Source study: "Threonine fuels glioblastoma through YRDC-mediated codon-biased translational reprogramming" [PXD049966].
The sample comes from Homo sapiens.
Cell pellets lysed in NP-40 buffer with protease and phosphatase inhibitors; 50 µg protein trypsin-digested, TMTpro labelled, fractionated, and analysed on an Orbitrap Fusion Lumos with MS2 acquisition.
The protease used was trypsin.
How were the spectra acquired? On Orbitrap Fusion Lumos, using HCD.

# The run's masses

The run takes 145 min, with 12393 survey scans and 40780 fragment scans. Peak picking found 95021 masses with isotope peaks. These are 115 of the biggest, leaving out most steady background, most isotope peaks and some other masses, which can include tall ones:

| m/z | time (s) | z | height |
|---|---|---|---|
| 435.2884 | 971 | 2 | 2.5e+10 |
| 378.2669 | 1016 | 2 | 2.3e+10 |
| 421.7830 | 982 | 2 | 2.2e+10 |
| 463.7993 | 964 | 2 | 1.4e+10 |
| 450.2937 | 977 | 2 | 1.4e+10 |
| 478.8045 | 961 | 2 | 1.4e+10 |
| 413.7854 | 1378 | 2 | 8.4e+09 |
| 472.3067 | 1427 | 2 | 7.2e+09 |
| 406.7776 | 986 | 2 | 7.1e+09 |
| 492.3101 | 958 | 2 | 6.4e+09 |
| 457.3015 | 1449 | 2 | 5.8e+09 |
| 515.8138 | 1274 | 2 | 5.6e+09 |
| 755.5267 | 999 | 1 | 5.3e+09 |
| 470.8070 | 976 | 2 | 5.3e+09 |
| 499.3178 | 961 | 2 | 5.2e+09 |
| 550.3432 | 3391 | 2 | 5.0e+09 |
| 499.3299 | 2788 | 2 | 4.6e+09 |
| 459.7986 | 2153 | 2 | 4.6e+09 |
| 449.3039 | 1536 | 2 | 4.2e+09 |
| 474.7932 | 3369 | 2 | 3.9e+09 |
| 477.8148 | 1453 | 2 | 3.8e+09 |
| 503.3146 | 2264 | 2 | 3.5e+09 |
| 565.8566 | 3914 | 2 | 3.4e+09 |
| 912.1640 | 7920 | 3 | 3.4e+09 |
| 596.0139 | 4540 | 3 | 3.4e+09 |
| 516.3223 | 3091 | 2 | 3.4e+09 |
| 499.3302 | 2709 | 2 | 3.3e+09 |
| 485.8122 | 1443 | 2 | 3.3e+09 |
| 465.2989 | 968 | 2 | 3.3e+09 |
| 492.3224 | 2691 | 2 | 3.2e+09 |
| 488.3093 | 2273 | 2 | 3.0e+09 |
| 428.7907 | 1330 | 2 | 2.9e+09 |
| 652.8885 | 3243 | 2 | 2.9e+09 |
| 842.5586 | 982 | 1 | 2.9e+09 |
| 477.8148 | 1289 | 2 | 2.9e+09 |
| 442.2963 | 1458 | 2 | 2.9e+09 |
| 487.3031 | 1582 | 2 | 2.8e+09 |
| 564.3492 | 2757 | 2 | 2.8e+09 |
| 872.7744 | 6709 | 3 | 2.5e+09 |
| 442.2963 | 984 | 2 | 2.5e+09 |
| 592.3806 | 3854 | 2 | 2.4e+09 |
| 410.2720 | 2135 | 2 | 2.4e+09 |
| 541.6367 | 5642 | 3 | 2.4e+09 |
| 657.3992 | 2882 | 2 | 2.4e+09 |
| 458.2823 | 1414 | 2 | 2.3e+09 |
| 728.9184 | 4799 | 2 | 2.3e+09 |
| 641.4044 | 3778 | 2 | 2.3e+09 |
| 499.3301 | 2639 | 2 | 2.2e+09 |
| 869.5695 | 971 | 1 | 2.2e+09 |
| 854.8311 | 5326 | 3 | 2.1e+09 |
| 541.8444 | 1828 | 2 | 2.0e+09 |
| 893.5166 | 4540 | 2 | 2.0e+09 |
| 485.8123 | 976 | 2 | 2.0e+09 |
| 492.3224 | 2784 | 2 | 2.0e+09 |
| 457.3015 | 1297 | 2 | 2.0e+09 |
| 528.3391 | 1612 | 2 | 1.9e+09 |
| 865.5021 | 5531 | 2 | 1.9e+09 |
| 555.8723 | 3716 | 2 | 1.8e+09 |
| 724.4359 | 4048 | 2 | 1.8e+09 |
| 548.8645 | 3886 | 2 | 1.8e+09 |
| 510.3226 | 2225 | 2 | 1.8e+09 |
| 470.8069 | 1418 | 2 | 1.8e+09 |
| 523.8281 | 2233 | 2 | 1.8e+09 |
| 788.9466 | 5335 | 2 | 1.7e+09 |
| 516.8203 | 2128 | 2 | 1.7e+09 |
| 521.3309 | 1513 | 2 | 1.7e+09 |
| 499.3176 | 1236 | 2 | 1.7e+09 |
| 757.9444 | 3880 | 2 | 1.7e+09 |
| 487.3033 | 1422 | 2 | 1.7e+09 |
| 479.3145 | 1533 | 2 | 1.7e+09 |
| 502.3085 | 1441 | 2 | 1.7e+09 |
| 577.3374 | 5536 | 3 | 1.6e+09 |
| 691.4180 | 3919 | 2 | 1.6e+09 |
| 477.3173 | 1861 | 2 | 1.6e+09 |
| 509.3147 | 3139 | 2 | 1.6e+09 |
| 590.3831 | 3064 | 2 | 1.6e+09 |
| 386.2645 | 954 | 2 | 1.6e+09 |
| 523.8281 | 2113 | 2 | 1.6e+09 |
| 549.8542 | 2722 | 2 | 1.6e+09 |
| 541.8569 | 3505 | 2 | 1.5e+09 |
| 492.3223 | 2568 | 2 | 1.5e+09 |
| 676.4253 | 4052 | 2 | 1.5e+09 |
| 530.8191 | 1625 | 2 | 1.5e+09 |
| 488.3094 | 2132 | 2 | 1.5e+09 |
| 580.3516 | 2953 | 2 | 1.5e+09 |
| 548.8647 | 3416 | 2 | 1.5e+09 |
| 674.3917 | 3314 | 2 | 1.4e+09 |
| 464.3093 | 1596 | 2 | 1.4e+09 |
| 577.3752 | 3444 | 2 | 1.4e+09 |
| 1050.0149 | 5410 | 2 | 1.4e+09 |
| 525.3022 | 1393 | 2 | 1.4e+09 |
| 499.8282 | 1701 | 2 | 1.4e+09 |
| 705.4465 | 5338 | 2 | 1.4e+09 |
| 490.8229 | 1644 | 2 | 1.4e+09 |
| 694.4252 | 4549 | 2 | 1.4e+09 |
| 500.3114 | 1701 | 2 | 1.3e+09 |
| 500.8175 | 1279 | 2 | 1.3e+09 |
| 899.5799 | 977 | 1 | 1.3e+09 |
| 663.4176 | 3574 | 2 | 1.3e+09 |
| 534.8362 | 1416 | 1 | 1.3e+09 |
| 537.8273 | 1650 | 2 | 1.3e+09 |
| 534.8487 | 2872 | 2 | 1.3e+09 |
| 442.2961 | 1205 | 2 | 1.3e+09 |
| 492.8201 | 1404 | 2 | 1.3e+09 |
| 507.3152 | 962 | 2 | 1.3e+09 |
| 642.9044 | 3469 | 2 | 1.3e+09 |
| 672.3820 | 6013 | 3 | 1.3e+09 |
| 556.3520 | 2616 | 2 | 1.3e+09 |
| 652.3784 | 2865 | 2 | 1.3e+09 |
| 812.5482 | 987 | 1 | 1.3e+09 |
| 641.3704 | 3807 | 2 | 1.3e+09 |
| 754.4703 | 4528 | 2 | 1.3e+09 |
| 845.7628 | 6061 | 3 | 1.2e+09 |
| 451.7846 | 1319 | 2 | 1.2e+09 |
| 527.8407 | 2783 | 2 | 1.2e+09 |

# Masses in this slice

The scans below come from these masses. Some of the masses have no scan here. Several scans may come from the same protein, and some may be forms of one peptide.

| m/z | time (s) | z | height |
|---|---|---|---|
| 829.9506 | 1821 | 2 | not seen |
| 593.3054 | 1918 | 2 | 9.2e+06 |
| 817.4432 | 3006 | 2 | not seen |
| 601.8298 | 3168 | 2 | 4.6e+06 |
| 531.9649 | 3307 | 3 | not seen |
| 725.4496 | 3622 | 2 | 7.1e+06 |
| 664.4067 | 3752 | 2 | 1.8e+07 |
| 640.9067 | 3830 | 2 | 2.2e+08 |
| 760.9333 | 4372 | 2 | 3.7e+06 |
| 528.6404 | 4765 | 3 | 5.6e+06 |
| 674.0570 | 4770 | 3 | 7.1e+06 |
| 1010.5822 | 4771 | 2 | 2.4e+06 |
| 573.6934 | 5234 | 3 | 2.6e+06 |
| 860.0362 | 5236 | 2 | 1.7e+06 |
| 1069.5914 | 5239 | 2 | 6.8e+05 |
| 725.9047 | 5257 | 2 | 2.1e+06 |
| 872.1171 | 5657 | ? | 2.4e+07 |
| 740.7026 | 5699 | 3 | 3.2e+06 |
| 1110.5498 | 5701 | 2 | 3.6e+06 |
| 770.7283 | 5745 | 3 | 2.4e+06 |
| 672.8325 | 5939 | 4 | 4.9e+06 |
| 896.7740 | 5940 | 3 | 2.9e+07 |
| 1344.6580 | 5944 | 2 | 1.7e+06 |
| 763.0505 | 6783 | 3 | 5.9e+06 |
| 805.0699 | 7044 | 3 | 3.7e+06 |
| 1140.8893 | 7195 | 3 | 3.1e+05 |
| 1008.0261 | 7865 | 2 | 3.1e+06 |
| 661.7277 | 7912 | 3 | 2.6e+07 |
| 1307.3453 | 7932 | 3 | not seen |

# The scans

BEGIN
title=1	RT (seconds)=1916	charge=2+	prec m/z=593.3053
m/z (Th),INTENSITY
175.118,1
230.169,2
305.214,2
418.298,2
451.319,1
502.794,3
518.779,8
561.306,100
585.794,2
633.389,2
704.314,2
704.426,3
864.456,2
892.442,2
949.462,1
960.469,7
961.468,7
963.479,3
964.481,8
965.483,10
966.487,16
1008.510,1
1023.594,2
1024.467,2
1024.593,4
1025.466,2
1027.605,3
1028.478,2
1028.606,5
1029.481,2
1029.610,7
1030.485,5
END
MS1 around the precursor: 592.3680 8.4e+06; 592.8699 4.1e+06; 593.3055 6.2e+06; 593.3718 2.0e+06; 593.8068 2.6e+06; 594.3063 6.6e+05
Ranking: {"(+304.21)-LSQAC(+57.02)M(+15.99)R": "90%"}
Source protein: 3-hydroxyisobutyryl-CoA hydrolase, mitochondrial (HIBCH, Q6NVY1)
Explained peaks:
y1	175.118
intact tag	305.214
b1	418.298
precursor-64(2+)	561.306
b3	633.389
y6-64	704.314
b4	704.426
b5	864.456

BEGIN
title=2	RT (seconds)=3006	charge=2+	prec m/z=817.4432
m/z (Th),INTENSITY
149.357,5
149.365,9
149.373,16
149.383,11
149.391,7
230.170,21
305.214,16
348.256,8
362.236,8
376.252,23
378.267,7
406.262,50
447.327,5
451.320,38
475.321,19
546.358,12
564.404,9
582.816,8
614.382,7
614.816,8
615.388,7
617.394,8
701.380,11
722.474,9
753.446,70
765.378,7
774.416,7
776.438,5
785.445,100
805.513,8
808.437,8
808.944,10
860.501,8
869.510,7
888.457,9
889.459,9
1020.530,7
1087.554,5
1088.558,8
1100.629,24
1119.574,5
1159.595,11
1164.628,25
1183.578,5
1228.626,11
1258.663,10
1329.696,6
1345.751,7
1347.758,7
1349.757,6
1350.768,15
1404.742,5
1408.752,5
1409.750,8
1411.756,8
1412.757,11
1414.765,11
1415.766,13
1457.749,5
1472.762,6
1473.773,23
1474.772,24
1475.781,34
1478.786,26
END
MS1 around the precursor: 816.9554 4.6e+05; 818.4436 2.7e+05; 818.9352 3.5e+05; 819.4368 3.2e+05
Ranking: {"(+304.21)-TPM(+15.99)DM(+15.99)GTIK(+304.21)": "98%"}
Source protein: Bromodomain-containing protein 4 (BRD4, O60885)
Explained peaks:
intact tag	305.214
a1	378.267
b1	406.262
y1	451.320
a2	475.321
y2	564.404
y8-64(2+)	582.816
y8(2+)	614.816
b4-64	701.380
y4	722.474
b4	765.378
precursor-64(2+)	785.445
y5-64	805.513
precursor-18(2+)	808.437
precursor-18(2+) M+1	808.944
y5	869.510
b8-64	1119.574
y8-64	1164.628
b8	1183.578
y8	1228.626

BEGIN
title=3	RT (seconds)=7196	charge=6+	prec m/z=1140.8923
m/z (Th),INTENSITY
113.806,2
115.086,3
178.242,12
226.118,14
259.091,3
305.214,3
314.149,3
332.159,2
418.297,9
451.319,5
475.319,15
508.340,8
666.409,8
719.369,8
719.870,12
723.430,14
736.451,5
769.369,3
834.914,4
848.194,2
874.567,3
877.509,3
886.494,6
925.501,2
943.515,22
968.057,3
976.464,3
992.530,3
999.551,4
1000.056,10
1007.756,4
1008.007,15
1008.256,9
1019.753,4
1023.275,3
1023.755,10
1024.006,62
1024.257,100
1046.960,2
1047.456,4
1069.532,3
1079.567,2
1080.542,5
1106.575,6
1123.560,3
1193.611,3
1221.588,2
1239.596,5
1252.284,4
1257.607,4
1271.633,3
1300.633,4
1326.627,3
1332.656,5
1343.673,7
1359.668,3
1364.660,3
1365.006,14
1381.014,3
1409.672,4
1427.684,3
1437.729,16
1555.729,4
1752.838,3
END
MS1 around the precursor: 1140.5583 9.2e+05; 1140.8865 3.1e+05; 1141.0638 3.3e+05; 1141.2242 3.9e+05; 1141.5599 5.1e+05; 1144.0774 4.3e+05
Ranking: no confident match

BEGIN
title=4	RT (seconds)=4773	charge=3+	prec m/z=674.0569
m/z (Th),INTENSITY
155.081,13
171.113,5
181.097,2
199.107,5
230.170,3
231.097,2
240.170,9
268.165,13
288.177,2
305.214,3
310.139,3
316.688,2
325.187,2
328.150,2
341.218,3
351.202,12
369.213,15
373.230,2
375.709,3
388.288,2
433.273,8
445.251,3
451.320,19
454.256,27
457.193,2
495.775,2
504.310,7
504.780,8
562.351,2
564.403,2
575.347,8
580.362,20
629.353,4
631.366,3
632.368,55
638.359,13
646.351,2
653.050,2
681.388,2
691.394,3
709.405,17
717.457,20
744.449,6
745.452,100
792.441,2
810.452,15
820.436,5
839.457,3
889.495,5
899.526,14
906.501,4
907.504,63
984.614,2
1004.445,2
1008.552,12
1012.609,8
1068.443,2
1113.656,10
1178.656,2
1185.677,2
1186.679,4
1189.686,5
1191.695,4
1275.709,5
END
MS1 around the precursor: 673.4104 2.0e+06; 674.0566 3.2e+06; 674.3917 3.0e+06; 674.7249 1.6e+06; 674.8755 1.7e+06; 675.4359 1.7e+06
Ranking: {"(+304.21)-QAAGIPGITPTEEK(+304.21)": "99%"}
Source protein: Cytochrome P450 20A1 (CYP20A1, Q6UW02)
Explained peaks:
int. PG	155.081
int. GI	171.113
int. TP-18	181.097
int. TP	199.107
int. TE	231.097
int. GIP	268.165
intact tag	305.214
int. PTE-18	310.139
int. GIPG	325.187
int. PTE	328.150
int. PGIT	369.213
b1	433.273
y5-18(2+)	445.251
y1	451.320
y5(2+)	454.256
int. PTEE	457.193
y6-18(2+)	495.775
b2	504.310
y6(2+)	504.780
y2-18	562.351
b3	575.347
y2	580.362
y9-18(2+)	629.353
b4	632.368
y9(2+)	638.359
y3-18	691.394
y3	709.405
a5	717.457
b5	745.452
y4-18	792.441
y4	810.452
y5-18	889.495
b7	899.526
y5	907.504
a8	984.614
y6	1008.552
b8	1012.609
b9	1113.656
y8	1178.656
y9	1275.709

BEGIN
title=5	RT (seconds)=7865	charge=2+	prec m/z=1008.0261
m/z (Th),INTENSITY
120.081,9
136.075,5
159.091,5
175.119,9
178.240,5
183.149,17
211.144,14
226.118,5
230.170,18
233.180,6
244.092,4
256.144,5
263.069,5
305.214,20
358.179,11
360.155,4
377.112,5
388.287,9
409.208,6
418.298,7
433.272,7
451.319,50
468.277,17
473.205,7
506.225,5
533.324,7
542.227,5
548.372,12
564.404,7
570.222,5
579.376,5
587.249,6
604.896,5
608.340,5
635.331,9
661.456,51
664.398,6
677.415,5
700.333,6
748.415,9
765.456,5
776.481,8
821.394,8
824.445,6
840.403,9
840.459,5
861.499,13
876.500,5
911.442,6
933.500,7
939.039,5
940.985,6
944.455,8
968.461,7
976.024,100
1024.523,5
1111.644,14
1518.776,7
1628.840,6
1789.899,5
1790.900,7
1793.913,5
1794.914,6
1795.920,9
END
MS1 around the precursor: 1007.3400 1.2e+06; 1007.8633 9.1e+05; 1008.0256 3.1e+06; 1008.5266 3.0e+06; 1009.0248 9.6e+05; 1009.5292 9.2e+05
Ranking: {"(+304.21)-QYEDALM(+15.99)QLESVLR": "90%"}
Source protein: Cytochrome P450 20A1 (CYP20A1, Q6UW02)
Explained peaks:
Imm-Y	136.075
y1	175.119
intact tag	305.214
b1	433.272
b4	840.403
b5	911.442
precursor-64(2+)	976.024
b6	1024.523
y10-64	1111.644
y13-64	1518.776

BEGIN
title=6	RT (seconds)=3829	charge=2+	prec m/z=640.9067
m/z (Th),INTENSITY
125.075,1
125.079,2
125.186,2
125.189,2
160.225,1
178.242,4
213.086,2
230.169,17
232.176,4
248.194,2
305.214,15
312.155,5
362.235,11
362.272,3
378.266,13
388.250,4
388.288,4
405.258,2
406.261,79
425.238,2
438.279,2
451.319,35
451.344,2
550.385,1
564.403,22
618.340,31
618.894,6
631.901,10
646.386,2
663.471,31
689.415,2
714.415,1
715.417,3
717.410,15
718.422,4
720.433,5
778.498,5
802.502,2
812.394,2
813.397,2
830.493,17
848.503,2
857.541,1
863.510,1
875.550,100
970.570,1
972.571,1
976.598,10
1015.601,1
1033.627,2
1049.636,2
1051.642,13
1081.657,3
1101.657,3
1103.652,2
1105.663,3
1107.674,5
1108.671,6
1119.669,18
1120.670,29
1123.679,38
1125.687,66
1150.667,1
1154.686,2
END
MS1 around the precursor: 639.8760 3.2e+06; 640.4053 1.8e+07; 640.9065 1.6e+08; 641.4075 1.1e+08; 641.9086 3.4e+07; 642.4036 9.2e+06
Ranking: no peptide assigned

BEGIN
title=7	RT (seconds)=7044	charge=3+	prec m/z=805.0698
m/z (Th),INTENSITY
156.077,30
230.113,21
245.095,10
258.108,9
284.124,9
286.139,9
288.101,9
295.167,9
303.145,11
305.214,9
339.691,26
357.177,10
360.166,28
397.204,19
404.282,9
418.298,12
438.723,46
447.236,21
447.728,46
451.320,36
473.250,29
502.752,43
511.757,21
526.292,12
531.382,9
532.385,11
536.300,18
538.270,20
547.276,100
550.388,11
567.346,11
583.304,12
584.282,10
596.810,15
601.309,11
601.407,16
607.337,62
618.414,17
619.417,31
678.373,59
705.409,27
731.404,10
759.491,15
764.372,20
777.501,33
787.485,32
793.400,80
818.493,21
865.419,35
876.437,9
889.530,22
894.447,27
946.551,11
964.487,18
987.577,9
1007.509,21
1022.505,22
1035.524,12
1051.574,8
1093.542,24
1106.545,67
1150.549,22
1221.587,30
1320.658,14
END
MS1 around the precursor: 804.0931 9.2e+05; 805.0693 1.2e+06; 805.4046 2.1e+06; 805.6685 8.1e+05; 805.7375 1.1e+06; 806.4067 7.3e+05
Ranking: {"(+304.21)-SGSAADTQAVADAVTYQLGFH": "99%"}
Source protein: Proteasome subunit beta type-6 (PSMB6, P28072)
Explained peaks:
y1	156.077
int. SAA	230.113
int. AAD	258.108
int. VAD	286.139
y2	303.145
intact tag	305.214
int. AVAD	357.177
y3	360.166
y4	473.250
b3	536.300
y5-17	584.282
y5	601.309
b4	607.337
b5	678.373
y6	764.372
b6	793.400
y7	865.419
b7-18	876.437
b7	894.447
y8	964.487
b8	1022.505
y9	1035.524
b9	1093.542
y10	1150.549
y11	1221.587
y12	1320.658

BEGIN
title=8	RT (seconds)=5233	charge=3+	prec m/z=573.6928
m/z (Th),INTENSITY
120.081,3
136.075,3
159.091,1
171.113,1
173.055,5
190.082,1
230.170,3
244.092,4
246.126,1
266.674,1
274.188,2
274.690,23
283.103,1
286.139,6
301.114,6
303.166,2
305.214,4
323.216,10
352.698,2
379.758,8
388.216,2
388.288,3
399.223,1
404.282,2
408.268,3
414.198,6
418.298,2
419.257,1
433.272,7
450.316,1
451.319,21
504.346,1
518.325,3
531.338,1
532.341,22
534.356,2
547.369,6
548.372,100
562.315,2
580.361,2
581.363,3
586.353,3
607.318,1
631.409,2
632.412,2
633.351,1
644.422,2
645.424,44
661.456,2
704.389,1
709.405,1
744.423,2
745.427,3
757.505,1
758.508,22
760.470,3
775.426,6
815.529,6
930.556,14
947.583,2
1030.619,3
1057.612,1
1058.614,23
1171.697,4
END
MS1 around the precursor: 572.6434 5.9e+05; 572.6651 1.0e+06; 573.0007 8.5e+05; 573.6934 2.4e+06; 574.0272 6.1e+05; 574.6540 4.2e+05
Ranking: {"(+304.21)-QVLLGDQIPK(+304.21)": "99%"}
Source protein: Proteasome subunit beta type-6 (PSMB6, P28072)
Explained peaks:
int. LG	171.113
int. GD	173.055
int. DQ	244.092
y2(2+)	274.690
int. LGD	286.139
int. GDQ	301.114
intact tag	305.214
int. LLGD	399.223
int. LGDQ	414.198
b1	433.272
y1	451.319
a2	504.346
b2	532.341
y2	548.372
b3	645.424
y3	661.456
b4	758.508
b5	815.529
b6	930.556
a7	1030.619
y7-17	1057.612
b7	1058.614
b8	1171.697

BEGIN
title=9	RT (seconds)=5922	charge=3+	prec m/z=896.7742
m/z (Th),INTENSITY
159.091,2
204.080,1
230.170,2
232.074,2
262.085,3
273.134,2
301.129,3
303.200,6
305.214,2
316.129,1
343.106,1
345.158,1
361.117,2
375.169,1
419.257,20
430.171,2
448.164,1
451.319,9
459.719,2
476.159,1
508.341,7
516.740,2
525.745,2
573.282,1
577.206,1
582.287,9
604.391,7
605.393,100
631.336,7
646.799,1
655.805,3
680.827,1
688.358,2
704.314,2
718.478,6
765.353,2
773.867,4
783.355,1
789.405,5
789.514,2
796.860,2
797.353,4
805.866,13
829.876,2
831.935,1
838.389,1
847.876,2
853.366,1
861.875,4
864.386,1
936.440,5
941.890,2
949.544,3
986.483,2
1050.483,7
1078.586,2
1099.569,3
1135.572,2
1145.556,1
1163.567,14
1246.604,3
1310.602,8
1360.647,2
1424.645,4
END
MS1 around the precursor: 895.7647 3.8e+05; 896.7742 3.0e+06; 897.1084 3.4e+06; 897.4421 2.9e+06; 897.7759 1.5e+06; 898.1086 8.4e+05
Ranking: {"(+304.21)-NPDGTM(+15.99)NLM(+15.99)NWEC(+57.02)AIPGK(+304.21)": "99%"}
Source protein: SUMO-conjugating enzyme UBC9 (UBE2I, P63279)
Explained peaks:
Imm-W	159.091
int. C(+57.02)A-28	204.080
int. C(+57.02)A	232.074
int. M(+15.99)N	262.085
int. NW-28	273.134
int. NW	301.129
y3(2+)	303.200
intact tag	305.214
int. WE	316.129
int. EC(+57.02)A-18	343.106
int. C(+57.02)AI	345.158
int. EC(+57.02)A	361.117
int. M(+15.99)NL	375.169
b1	419.257
int. NWE	430.171
int. M(+15.99)NW	448.164
y1	451.319
int. WEC(+57.02)	476.159
y2	508.341
int. M(+15.99)NWE	577.206
y3	605.393
b3	631.336
b4	688.358
y4	718.478
b5	789.405
y5	789.514
b6	936.440
y6	949.544
b7-64	986.483
b7	1050.483
y7	1078.586
b8-64	1099.569
a8	1135.572
b8-18	1145.556
b8	1163.567
b9-64	1246.604
b9	1310.602
b10-64	1360.647
b10	1424.645

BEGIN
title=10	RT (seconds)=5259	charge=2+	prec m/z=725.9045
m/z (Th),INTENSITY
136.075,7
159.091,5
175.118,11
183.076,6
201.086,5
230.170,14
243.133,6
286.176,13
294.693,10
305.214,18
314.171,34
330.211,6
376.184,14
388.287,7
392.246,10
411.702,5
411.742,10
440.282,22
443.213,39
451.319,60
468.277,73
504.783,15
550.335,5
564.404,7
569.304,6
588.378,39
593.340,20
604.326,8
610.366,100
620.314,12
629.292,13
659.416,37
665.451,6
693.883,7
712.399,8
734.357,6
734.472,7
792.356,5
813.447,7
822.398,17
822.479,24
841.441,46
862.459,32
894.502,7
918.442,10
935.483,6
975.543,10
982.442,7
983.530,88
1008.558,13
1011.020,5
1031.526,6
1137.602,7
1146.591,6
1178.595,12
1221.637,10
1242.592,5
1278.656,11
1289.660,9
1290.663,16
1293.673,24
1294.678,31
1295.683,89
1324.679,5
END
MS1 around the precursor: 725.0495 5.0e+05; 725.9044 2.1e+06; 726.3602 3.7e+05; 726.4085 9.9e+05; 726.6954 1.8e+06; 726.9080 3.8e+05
Ranking: {"(+304.21)-YPFEPPQIR": "98%"}
Source protein: Ubiquitin-conjugating enzyme E2 T (UBE2T, Q9NPD8)
Explained peaks:
Imm-Y	136.075
y1	175.118
intact tag	305.214
a1	440.282
b1	468.277
y5-17	593.340
y5	610.366
b3	712.399
a4	813.447
b4	841.441
y8	983.530

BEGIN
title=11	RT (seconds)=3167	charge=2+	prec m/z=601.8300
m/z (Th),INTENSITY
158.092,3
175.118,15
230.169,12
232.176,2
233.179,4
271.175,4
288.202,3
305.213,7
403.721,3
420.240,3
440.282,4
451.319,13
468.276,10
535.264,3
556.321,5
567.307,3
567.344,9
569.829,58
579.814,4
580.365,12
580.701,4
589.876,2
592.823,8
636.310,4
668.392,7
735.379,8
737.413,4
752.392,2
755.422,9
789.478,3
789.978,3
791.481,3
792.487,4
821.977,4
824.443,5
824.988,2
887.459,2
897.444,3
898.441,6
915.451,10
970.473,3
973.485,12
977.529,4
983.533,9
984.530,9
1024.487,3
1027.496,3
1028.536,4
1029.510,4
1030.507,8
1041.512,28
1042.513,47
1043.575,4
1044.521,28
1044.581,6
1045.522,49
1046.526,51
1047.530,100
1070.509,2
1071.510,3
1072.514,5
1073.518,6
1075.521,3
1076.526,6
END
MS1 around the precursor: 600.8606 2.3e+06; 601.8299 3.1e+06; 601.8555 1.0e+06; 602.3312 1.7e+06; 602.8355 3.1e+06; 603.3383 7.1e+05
Ranking: {"(+304.21)-YVTSC(+57.02)LR": "99%"}
Source protein: Bromodomain-containing protein 4 (BRD4, O60885)
Explained peaks:
y1-17	158.092
y1	175.118
y2-17	271.175
y2	288.202
intact tag	305.213
a1	440.282
b1	468.276
y4	535.264
b2	567.344
precursor-18(2+)	592.823
y5	636.310
b3	668.392
y6	735.379
b4-18	737.413
b4	755.422
a5	887.459
b5-18	897.444
b5	915.451
b6	1028.536

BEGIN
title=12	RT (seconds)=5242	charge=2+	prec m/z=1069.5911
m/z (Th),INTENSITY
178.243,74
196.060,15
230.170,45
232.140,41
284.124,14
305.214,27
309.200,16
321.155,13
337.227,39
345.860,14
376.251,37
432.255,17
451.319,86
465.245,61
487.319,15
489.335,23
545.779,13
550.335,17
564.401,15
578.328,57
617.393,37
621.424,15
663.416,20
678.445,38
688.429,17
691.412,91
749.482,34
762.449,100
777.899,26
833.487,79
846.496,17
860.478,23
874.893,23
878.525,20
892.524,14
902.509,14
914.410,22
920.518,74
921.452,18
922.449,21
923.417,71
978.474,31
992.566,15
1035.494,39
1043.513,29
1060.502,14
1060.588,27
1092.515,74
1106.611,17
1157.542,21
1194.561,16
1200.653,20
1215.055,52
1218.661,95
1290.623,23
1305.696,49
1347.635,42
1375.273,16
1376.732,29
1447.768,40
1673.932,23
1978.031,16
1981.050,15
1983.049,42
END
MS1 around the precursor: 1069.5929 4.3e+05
Ranking: {"(+304.21)-C(+57.02)LLAASPENEAGGLK(+304.21)": "99%"}
Source protein: RNA-binding protein 28 (RBM28, Q9NW13)
Explained peaks:
intact tag	305.214
y1	451.319
b1	465.245
a2	550.335
y2	564.401
b2	578.328
y3	621.424
a3	663.416
y4	678.445
b3	691.412
y5	749.482
b4	762.449
b5	833.487
y6	878.525
a6	892.524
b6-18	902.509
b6	920.518
y7	992.566
precursor-18(2+)	1060.588
y9-18	1200.653
y9	1218.661
y10	1305.696
y11	1376.732
y12	1447.768
y14	1673.932

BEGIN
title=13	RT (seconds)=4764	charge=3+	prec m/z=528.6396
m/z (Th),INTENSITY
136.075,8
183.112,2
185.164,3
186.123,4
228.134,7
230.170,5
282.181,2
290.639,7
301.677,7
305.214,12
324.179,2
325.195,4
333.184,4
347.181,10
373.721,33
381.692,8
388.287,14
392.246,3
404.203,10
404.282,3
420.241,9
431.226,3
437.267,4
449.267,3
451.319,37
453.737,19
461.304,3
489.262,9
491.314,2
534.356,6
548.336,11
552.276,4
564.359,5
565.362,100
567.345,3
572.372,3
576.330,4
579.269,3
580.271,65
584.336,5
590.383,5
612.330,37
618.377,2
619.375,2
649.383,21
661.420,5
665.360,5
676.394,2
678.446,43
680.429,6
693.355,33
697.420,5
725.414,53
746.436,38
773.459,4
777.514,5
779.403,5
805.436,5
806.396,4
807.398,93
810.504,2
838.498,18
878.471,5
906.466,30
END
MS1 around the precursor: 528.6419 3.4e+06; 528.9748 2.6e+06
Ranking: {"(+304.21)-DC(+57.02)LNVLNK(+304.21)": "99%"}
Source protein: Prefoldin subunit 5 (PFDN5, Q99471)
Explained peaks:
int. LN	228.134
intact tag	305.214
a1	392.246
b1	420.241
y1	451.319
y2-17	548.336
a2	552.276
y2	565.362
b2	580.271
y3-17	661.420
a3	665.360
y3	678.446
b3	693.355
y4	777.514
a4	779.403
b4	807.398
a5	878.471
b5	906.466

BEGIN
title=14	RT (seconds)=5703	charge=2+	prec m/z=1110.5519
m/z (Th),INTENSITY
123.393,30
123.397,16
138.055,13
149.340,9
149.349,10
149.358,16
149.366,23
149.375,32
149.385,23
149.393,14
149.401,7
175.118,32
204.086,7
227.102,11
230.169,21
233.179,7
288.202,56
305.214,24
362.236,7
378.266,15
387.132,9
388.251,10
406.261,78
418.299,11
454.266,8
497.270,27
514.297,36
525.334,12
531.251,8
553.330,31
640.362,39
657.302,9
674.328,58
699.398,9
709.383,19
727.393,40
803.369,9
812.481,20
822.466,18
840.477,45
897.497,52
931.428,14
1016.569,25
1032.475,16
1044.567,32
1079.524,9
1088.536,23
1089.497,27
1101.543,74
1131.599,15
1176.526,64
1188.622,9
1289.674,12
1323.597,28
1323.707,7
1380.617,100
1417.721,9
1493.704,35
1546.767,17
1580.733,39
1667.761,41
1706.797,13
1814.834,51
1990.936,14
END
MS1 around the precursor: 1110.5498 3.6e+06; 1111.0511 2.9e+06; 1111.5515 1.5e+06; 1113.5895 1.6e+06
Ranking: {"(+304.21)-TFSSLGFSGTQEC(+57.02)PELR": "99%"}
Source protein: Cytochrome P450 20A1 (CYP20A1, Q6UW02)
Explained peaks:
y1	175.118
int. PE	227.102
y2	288.202
intact tag	305.214
a1	378.266
int. EC(+57.02)P	387.132
b1	406.261
y4-17	497.270
y4	514.297
a2	525.334
b2	553.330
b3	640.362
y5-17	657.302
y5	674.328
a4	699.398
b4-18	709.383
b4	727.393
y6	803.369
a5	812.481
b5-18	822.466
b5	840.477
b6	897.497
y7	931.428
a7	1016.569
y8	1032.475
b7	1044.567
y9	1089.497
precursor-18(2+)	1101.543
b8	1131.599
y10	1176.526
b9	1188.622
b10	1289.674
y11	1323.597
y12	1380.617
b11	1417.721
y13	1493.704
b12	1546.767
y14	1580.733
y15	1667.761
b13	1706.797
y16	1814.834

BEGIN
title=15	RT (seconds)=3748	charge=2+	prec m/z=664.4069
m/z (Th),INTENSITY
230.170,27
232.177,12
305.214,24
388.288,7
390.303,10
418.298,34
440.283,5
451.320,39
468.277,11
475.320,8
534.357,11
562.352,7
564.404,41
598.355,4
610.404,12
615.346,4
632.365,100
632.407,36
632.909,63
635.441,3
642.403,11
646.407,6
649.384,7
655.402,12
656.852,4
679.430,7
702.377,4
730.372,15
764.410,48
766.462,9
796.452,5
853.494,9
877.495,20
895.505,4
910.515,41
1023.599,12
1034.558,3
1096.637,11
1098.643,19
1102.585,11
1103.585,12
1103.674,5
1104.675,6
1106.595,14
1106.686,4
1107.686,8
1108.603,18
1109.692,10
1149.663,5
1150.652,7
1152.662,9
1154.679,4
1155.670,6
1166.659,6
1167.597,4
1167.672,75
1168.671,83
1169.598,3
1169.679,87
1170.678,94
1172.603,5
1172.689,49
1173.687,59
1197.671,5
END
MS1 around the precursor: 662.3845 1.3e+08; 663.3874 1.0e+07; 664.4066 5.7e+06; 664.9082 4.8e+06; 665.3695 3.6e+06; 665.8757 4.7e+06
Ranking: {"(+304.21)-LGSSDLK(+304.21)": "99%"}
Source protein: 3-hydroxyisobutyryl-CoA hydrolase, mitochondrial (HIBCH, Q6NVY1)
Explained peaks:
intact tag	305.214
a1	390.303
b1	418.298
y1	451.320
b2	475.320
a3	534.357
b3	562.352
y2	564.404
b4	649.384
precursor-18(2+)	655.402
y3	679.430
b5	764.410
y4	766.462
y5	853.494
b6	877.495
y6	910.515

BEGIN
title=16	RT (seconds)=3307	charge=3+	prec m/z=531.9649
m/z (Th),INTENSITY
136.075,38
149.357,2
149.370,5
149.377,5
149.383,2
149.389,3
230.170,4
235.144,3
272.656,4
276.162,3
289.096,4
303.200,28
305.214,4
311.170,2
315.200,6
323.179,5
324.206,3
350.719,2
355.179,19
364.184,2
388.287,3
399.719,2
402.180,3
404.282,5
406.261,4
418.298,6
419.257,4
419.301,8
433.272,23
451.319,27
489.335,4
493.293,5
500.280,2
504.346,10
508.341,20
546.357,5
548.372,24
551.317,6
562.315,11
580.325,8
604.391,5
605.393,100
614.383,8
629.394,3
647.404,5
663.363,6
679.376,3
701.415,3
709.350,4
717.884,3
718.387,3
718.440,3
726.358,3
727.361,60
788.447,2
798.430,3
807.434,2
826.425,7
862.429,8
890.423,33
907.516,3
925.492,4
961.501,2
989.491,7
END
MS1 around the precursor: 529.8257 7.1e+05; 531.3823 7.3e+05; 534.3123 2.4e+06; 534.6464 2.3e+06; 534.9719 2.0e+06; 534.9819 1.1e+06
Ranking: {"(+304.21)-TSSM(+15.99)YVPGK(+304.21)": "99%"}
Source protein: Prefoldin subunit 5 (PFDN5, Q99471)
Explained peaks:
Imm-Y	136.075
y3(2+)	303.200
intact tag	305.214
b1	406.261
y1	451.319
b2	493.293
y2	508.341
b3-18	562.315
b3	580.325
y3	605.393
b4-64	663.363
b4-18	709.350
b4	727.361
b5-64	826.425
a5	862.429
b5	890.423
b6-64	925.492
a6	961.501
b6	989.491

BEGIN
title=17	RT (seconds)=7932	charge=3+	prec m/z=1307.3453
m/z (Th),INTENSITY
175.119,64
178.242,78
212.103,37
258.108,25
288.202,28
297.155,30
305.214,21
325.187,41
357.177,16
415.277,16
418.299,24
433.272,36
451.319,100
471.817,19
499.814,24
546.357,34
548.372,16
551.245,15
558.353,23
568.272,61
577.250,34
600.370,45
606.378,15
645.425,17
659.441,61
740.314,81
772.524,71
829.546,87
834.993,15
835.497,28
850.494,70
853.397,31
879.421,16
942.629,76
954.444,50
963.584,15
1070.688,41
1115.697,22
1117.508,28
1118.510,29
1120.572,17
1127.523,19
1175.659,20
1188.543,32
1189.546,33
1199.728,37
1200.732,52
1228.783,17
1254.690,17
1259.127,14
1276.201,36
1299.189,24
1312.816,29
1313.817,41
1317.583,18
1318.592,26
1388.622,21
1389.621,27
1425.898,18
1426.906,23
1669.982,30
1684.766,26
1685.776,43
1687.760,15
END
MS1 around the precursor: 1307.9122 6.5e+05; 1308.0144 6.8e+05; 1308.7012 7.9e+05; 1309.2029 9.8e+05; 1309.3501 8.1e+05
Ranking: {"(+304.21)-QILLGIQELLNEPNIQDPAQAEAYTIYC(+57.02)QNR": "99%"}
Source protein: SUMO-conjugating enzyme UBC9 (UBE2I, P63279)
Explained peaks:
y1	175.119
int. PN	212.103
int. QE	258.108
int. PAQ	297.155
intact tag	305.214
int. PNI	325.187
int. LNE	357.177
b1	433.272
b2	546.357
int. PNIQD	568.272
y4	577.250
b3	659.441
y5	740.314
b4	772.524
b5	829.546
y6	853.397
b6	942.629
y7	954.444
b7	1070.688
y8	1117.508
y8 M+1	1118.510
y9	1188.543
y9 M+1	1189.546
b8	1199.728
b8 M+1	1200.732
b9	1312.816
b9 M+1	1313.817
y10	1317.583
y10 M+1	1318.592
y11	1388.622
y11 M+1	1389.621
b10	1425.898
b10 M+1	1426.906
y14	1684.766
y14 M+1	1685.776

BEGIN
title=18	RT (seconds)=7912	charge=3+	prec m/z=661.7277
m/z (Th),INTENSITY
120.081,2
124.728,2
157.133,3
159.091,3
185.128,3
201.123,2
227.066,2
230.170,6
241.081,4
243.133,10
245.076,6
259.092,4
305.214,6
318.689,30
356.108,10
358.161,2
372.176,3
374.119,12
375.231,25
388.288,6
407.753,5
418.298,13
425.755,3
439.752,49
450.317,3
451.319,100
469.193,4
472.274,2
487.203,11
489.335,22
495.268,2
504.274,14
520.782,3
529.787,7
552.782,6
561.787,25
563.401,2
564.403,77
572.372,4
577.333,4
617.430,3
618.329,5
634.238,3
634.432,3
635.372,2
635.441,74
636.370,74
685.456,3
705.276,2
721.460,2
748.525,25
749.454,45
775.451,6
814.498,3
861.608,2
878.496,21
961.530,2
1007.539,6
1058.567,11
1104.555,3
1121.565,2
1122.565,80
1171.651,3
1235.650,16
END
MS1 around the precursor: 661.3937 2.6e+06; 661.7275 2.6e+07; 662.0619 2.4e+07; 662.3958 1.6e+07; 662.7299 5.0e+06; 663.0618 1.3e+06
Ranking: {"(+304.21)-LAM(+15.99)LEEDLLALK(+304.21)": "99%"}
Source protein: 3-hydroxyisobutyryl-CoA hydrolase, mitochondrial (HIBCH, Q6NVY1)
Explained peaks:
int. LA-28	157.133
int. LA	185.128
int. ED-18	227.066
int. EE-18	241.081
int. LE	243.133
int. ED	245.076
int. EE	259.092
intact tag	305.214
int. EED-18	356.108
int. EDL	358.161
int. LEE	372.176
int. EED	374.119
b1	418.298
y1	451.319
int. LEED	487.203
b2	489.335
y2	564.403
b3-64	572.372
y3-18	617.430
y3	635.441
b3	636.370
b4-64	685.456
a4	721.460
y4	748.525
b4	749.454
b5-64	814.498
y5	861.608
b5	878.496
b6	1007.539
b7-64	1058.567
b7-18	1104.555
b7	1122.565
b8-64	1171.651
b8	1235.650

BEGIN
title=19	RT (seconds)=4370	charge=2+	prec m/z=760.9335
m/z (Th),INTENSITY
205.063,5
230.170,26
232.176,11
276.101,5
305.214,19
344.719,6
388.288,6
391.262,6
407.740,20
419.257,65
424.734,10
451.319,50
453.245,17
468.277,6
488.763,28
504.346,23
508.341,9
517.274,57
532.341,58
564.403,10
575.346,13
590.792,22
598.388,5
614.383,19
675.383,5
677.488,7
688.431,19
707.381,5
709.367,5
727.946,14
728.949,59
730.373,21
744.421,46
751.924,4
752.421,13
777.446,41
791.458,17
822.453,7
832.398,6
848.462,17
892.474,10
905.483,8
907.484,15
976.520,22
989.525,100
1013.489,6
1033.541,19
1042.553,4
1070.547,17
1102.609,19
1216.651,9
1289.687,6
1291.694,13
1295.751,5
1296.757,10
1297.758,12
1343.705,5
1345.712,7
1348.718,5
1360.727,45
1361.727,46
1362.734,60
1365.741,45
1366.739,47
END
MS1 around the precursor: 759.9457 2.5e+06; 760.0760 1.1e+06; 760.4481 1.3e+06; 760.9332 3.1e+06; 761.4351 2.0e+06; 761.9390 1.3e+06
Ranking: {"(+304.21)-NLPDYYK(+304.21)": "99%"}
Source protein: Bromodomain-containing protein 4 (BRD4, O60885)
Explained peaks:
intact tag	305.214
a1	391.262
b1	419.257
y1	451.319
a2	504.346
b2	532.341
y2	614.383
b4	744.421
precursor-18(2+)	751.924
precursor-17(2+)	752.421
y3	777.446
y4	892.474
b5	907.484
y5	989.525
a6	1042.553
b6	1070.547
y6	1102.609

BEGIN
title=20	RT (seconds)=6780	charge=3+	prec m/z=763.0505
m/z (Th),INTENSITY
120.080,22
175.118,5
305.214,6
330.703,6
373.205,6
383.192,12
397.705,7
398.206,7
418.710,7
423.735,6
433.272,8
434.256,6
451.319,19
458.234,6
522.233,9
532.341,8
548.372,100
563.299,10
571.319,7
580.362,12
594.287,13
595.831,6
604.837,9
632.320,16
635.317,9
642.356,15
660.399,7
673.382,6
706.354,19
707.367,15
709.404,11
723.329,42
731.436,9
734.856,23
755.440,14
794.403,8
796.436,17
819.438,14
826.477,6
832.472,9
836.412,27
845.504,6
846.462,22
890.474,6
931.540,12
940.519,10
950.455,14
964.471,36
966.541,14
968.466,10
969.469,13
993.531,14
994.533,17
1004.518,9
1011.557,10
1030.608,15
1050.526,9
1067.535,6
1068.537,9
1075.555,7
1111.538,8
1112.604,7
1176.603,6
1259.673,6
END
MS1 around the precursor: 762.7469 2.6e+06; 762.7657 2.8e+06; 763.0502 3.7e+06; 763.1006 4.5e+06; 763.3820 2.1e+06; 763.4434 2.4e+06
Ranking: {"(+304.21)-EEC(+57.02)LQFTANALALAM(+15.99)ER": "99%"}
Source protein: Proteasome subunit beta type-6 (PSMB6, P28072)
Explained peaks:
Imm-F	120.080
y1	175.118
intact tag	305.214
b1	434.256
y4-64	458.234
y4	522.233
b2	563.299
y5-64	571.319
y5	635.317
y6-64	642.356
y6	706.354
b3	723.329
y7-64	755.440
y7	819.438
y8-64	826.477
b4	836.412
y8	890.474
y9-64	940.519
b5	964.471
y9	1004.518
y10-64	1011.557
y10	1075.555
b6	1111.538
y11-64	1112.604
y11	1176.603
y12-64	1259.673
Likely also present: (+304.21)-QVQADFITLGLSEEK(+304.21) (3+), giving y1 451.319, b2 532.341, y2 580.362, b3 660.399, y3 709.404, b4 731.436, y4 796.436, b5 846.462, y6 966.541, b6 993.531

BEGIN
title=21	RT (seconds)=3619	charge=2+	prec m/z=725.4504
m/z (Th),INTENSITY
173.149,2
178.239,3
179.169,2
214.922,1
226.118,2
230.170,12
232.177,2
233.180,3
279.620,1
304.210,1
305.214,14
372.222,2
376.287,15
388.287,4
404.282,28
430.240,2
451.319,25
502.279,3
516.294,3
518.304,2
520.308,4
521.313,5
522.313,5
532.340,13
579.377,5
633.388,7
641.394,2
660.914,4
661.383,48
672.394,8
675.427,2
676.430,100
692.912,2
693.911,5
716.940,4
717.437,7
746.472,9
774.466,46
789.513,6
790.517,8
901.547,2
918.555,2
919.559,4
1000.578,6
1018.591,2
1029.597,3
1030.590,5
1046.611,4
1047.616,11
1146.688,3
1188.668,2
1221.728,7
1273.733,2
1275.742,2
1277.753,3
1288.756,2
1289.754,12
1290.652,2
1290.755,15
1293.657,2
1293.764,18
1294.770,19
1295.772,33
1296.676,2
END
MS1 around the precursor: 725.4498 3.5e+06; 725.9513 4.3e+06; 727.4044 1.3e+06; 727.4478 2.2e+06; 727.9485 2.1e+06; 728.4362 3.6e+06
Ranking: {"(+304.21)-VQEIPQK(+304.21)": "99%"}
Source protein: GDP-mannose 4,6 dehydratase (GMDS, O60547)
Explained peaks:
int. PQ	226.118
intact tag	305.214
a1	376.287
b1	404.282
y1	451.319
b2	532.340
y2	579.377
a3	633.388
b3	661.383
y3	676.430
precursor-17(2+)	716.940
a4	746.472
b4	774.466
y4	789.513
y5	918.555
y6-17	1029.597
y6	1046.611

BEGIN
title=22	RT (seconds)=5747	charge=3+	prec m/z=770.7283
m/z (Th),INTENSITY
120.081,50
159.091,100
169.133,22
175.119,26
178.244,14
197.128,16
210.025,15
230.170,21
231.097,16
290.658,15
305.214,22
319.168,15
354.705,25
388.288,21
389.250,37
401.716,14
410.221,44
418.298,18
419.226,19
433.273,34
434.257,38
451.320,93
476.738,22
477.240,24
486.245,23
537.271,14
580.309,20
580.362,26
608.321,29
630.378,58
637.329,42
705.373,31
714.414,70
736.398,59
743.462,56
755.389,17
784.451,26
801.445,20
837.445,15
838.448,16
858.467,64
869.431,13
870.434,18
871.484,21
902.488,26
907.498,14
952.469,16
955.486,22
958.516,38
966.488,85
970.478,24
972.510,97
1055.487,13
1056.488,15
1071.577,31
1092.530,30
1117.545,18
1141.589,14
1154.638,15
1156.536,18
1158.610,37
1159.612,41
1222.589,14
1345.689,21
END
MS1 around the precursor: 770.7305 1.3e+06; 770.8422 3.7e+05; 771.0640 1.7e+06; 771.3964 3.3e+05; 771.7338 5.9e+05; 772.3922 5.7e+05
Ranking: {"(+304.21)-QM(+15.99)GVTEWSVNGSPIDTLR": "99%"}
Source protein: Protein Wiz (WIZ, O95785)
Explained peaks:
Imm-W	159.091
y1	175.119
int. TE	231.097
intact tag	305.214
y3	389.250
b1	433.273
b2	580.309
b3	637.329
y6	714.414
b4	736.398
y7	801.445
b5	837.445
b5 M+1	838.448
y8	858.467
b6-64	902.488
y9-17	955.486
b6	966.488
y9	972.510
y10	1071.577
y11-17	1141.589
y11	1158.610
y11 M+1	1159.612

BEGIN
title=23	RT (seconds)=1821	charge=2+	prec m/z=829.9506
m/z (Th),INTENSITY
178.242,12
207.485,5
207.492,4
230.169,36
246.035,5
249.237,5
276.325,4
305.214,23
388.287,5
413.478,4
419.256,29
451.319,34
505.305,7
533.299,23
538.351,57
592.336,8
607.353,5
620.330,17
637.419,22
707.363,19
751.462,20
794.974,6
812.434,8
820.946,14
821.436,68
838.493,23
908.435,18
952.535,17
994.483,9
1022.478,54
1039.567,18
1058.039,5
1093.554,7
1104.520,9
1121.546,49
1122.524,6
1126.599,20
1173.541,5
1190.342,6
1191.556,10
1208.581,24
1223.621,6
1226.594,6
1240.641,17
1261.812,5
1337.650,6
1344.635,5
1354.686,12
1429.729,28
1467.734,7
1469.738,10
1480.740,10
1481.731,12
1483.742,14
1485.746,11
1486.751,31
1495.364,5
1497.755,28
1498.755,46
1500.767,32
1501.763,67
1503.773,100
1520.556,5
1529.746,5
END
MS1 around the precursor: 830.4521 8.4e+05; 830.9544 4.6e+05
Ranking: {"(+304.21)-NNSSNSNVSK(+304.21)": "99%"}
Source protein: Bromodomain-containing protein 4 (BRD4, O60885)
Explained peaks:
intact tag	305.214
b1	419.256
y1	451.319
a2	505.305
b2	533.299
y2	538.351
a3	592.336
b3	620.330
y3	637.419
b4	707.363
y4	751.462
precursor-18(2+)	820.946
precursor-17(2+)	821.436
y5	838.493
b6	908.435
y6	952.535
a7	994.483
b7	1022.478
y7	1039.567
a8	1093.554
b8-17	1104.520
b8	1121.546
y8	1126.599
b9-17	1191.556
b9	1208.581
y9-17	1223.621
y9	1240.641

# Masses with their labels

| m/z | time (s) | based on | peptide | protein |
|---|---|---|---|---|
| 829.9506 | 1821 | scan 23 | (+304.21)-NNSSNSNVSK(+304.21) | BRD4 |
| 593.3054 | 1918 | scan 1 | (+304.21)-LSQAC(+57.02)M(+15.99)R | HIBCH |
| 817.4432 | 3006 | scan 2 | (+304.21)-TPM(+15.99)DM(+15.99)GTIK(+304.21) | BRD4 |
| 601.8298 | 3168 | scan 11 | (+304.21)-YVTSC(+57.02)LR | BRD4 |
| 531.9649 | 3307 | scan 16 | (+304.21)-TSSM(+15.99)YVPGK(+304.21) | PFDN5 |
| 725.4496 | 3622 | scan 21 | (+304.21)-VQEIPQK(+304.21) | GMDS |
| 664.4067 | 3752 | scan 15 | (+304.21)-LGSSDLK(+304.21) | HIBCH |
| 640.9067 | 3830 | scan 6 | unknown | - |
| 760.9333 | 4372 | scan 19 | (+304.21)-NLPDYYK(+304.21) | BRD4 |
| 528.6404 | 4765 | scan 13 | (+304.21)-DC(+57.02)LNVLNK(+304.21) | PFDN5 |
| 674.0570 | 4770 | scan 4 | (+304.21)-QAAGIPGITPTEEK(+304.21) | CYP20A1 |
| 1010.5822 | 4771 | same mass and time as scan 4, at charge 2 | (+304.21)-QAAGIPGITPTEEK(+304.21) | CYP20A1 |
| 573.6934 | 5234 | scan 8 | (+304.21)-QVLLGDQIPK(+304.21) | PSMB6 |
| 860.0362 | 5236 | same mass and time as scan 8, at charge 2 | (+304.21)-QVLLGDQIPK(+304.21) | PSMB6 |
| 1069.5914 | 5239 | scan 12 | (+304.21)-C(+57.02)LLAASPENEAGGLK(+304.21) | RBM28 |
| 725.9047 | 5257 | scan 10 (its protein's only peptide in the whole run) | (+304.21)-YPFEPPQIR | UBE2T (rests on one peptide) |
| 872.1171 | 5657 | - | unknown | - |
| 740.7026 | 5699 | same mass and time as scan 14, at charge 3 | (+304.21)-TFSSLGFSGTQEC(+57.02)PELR | CYP20A1 |
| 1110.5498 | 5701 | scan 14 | (+304.21)-TFSSLGFSGTQEC(+57.02)PELR | CYP20A1 |
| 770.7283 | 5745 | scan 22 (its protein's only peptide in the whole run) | (+304.21)-QM(+15.99)GVTEWSVNGSPIDTLR | WIZ (rests on one peptide) |
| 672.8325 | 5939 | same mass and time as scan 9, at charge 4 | (+304.21)-NPDGTM(+15.99)NLM(+15.99)NWEC(+57.02)AIPGK(+304.21) | UBE2I |
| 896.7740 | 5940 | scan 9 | (+304.21)-NPDGTM(+15.99)NLM(+15.99)NWEC(+57.02)AIPGK(+304.21) | UBE2I |
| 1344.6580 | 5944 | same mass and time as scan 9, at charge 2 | (+304.21)-NPDGTM(+15.99)NLM(+15.99)NWEC(+57.02)AIPGK(+304.21) | UBE2I |
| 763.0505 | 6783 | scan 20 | (+304.21)-EEC(+57.02)LQFTANALALAM(+15.99)ER | PSMB6 |
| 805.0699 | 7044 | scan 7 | (+304.21)-SGSAADTQAVADAVTYQLGFH | PSMB6 |
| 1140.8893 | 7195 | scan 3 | unknown | - |
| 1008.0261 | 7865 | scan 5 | (+304.21)-QYEDALM(+15.99)QLESVLR | CYP20A1 |
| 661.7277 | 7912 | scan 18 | (+304.21)-LAM(+15.99)LEEDLLALK(+304.21) | HIBCH |
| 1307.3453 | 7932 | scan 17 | (+304.21)-QILLGIQELLNEPNIQDPAQAEAYTIYC(+57.02)QNR | UBE2I |

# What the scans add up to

- Scans 1, 15 and 18: 3 peptides of 3-hydroxyisobutyryl-CoA hydrolase, mitochondrial (HIBCH, Q6NVY1). These scans cover residues 222-233, 332-338 and 379-385 of its 386 residues.
- Scans 2, 11, 19 and 23: 4 peptides of Bromodomain-containing protein 4 (BRD4, O60885). These scans cover residues 93-99, 103-111, 576-585 and 670-676 of its 1362 residues.
- Scans 4, 5 and 14: 3 peptides of Cytochrome P450 20A1 (CYP20A1, Q6UW02). These scans cover residues 28-41, 223-236 and 397-413 of its 462 residues.
- Scans 7, 8 and 20: 3 peptides of Proteasome subunit beta type-6 (PSMB6, P28072). These scans cover residues 80-100, 184-200 and 221-230 of its 239 residues.
- Scans 9 and 17: 2 peptides of SUMO-conjugating enzyme UBC9 (UBE2I, P63279). These scans cover residues 31-48 and 111-141 of its 158 residues.
- Scans 13 and 16: 2 peptides of Prefoldin subunit 5 (PFDN5, Q99471). These scans cover residues 48-55 and 67-75 of its 154 residues.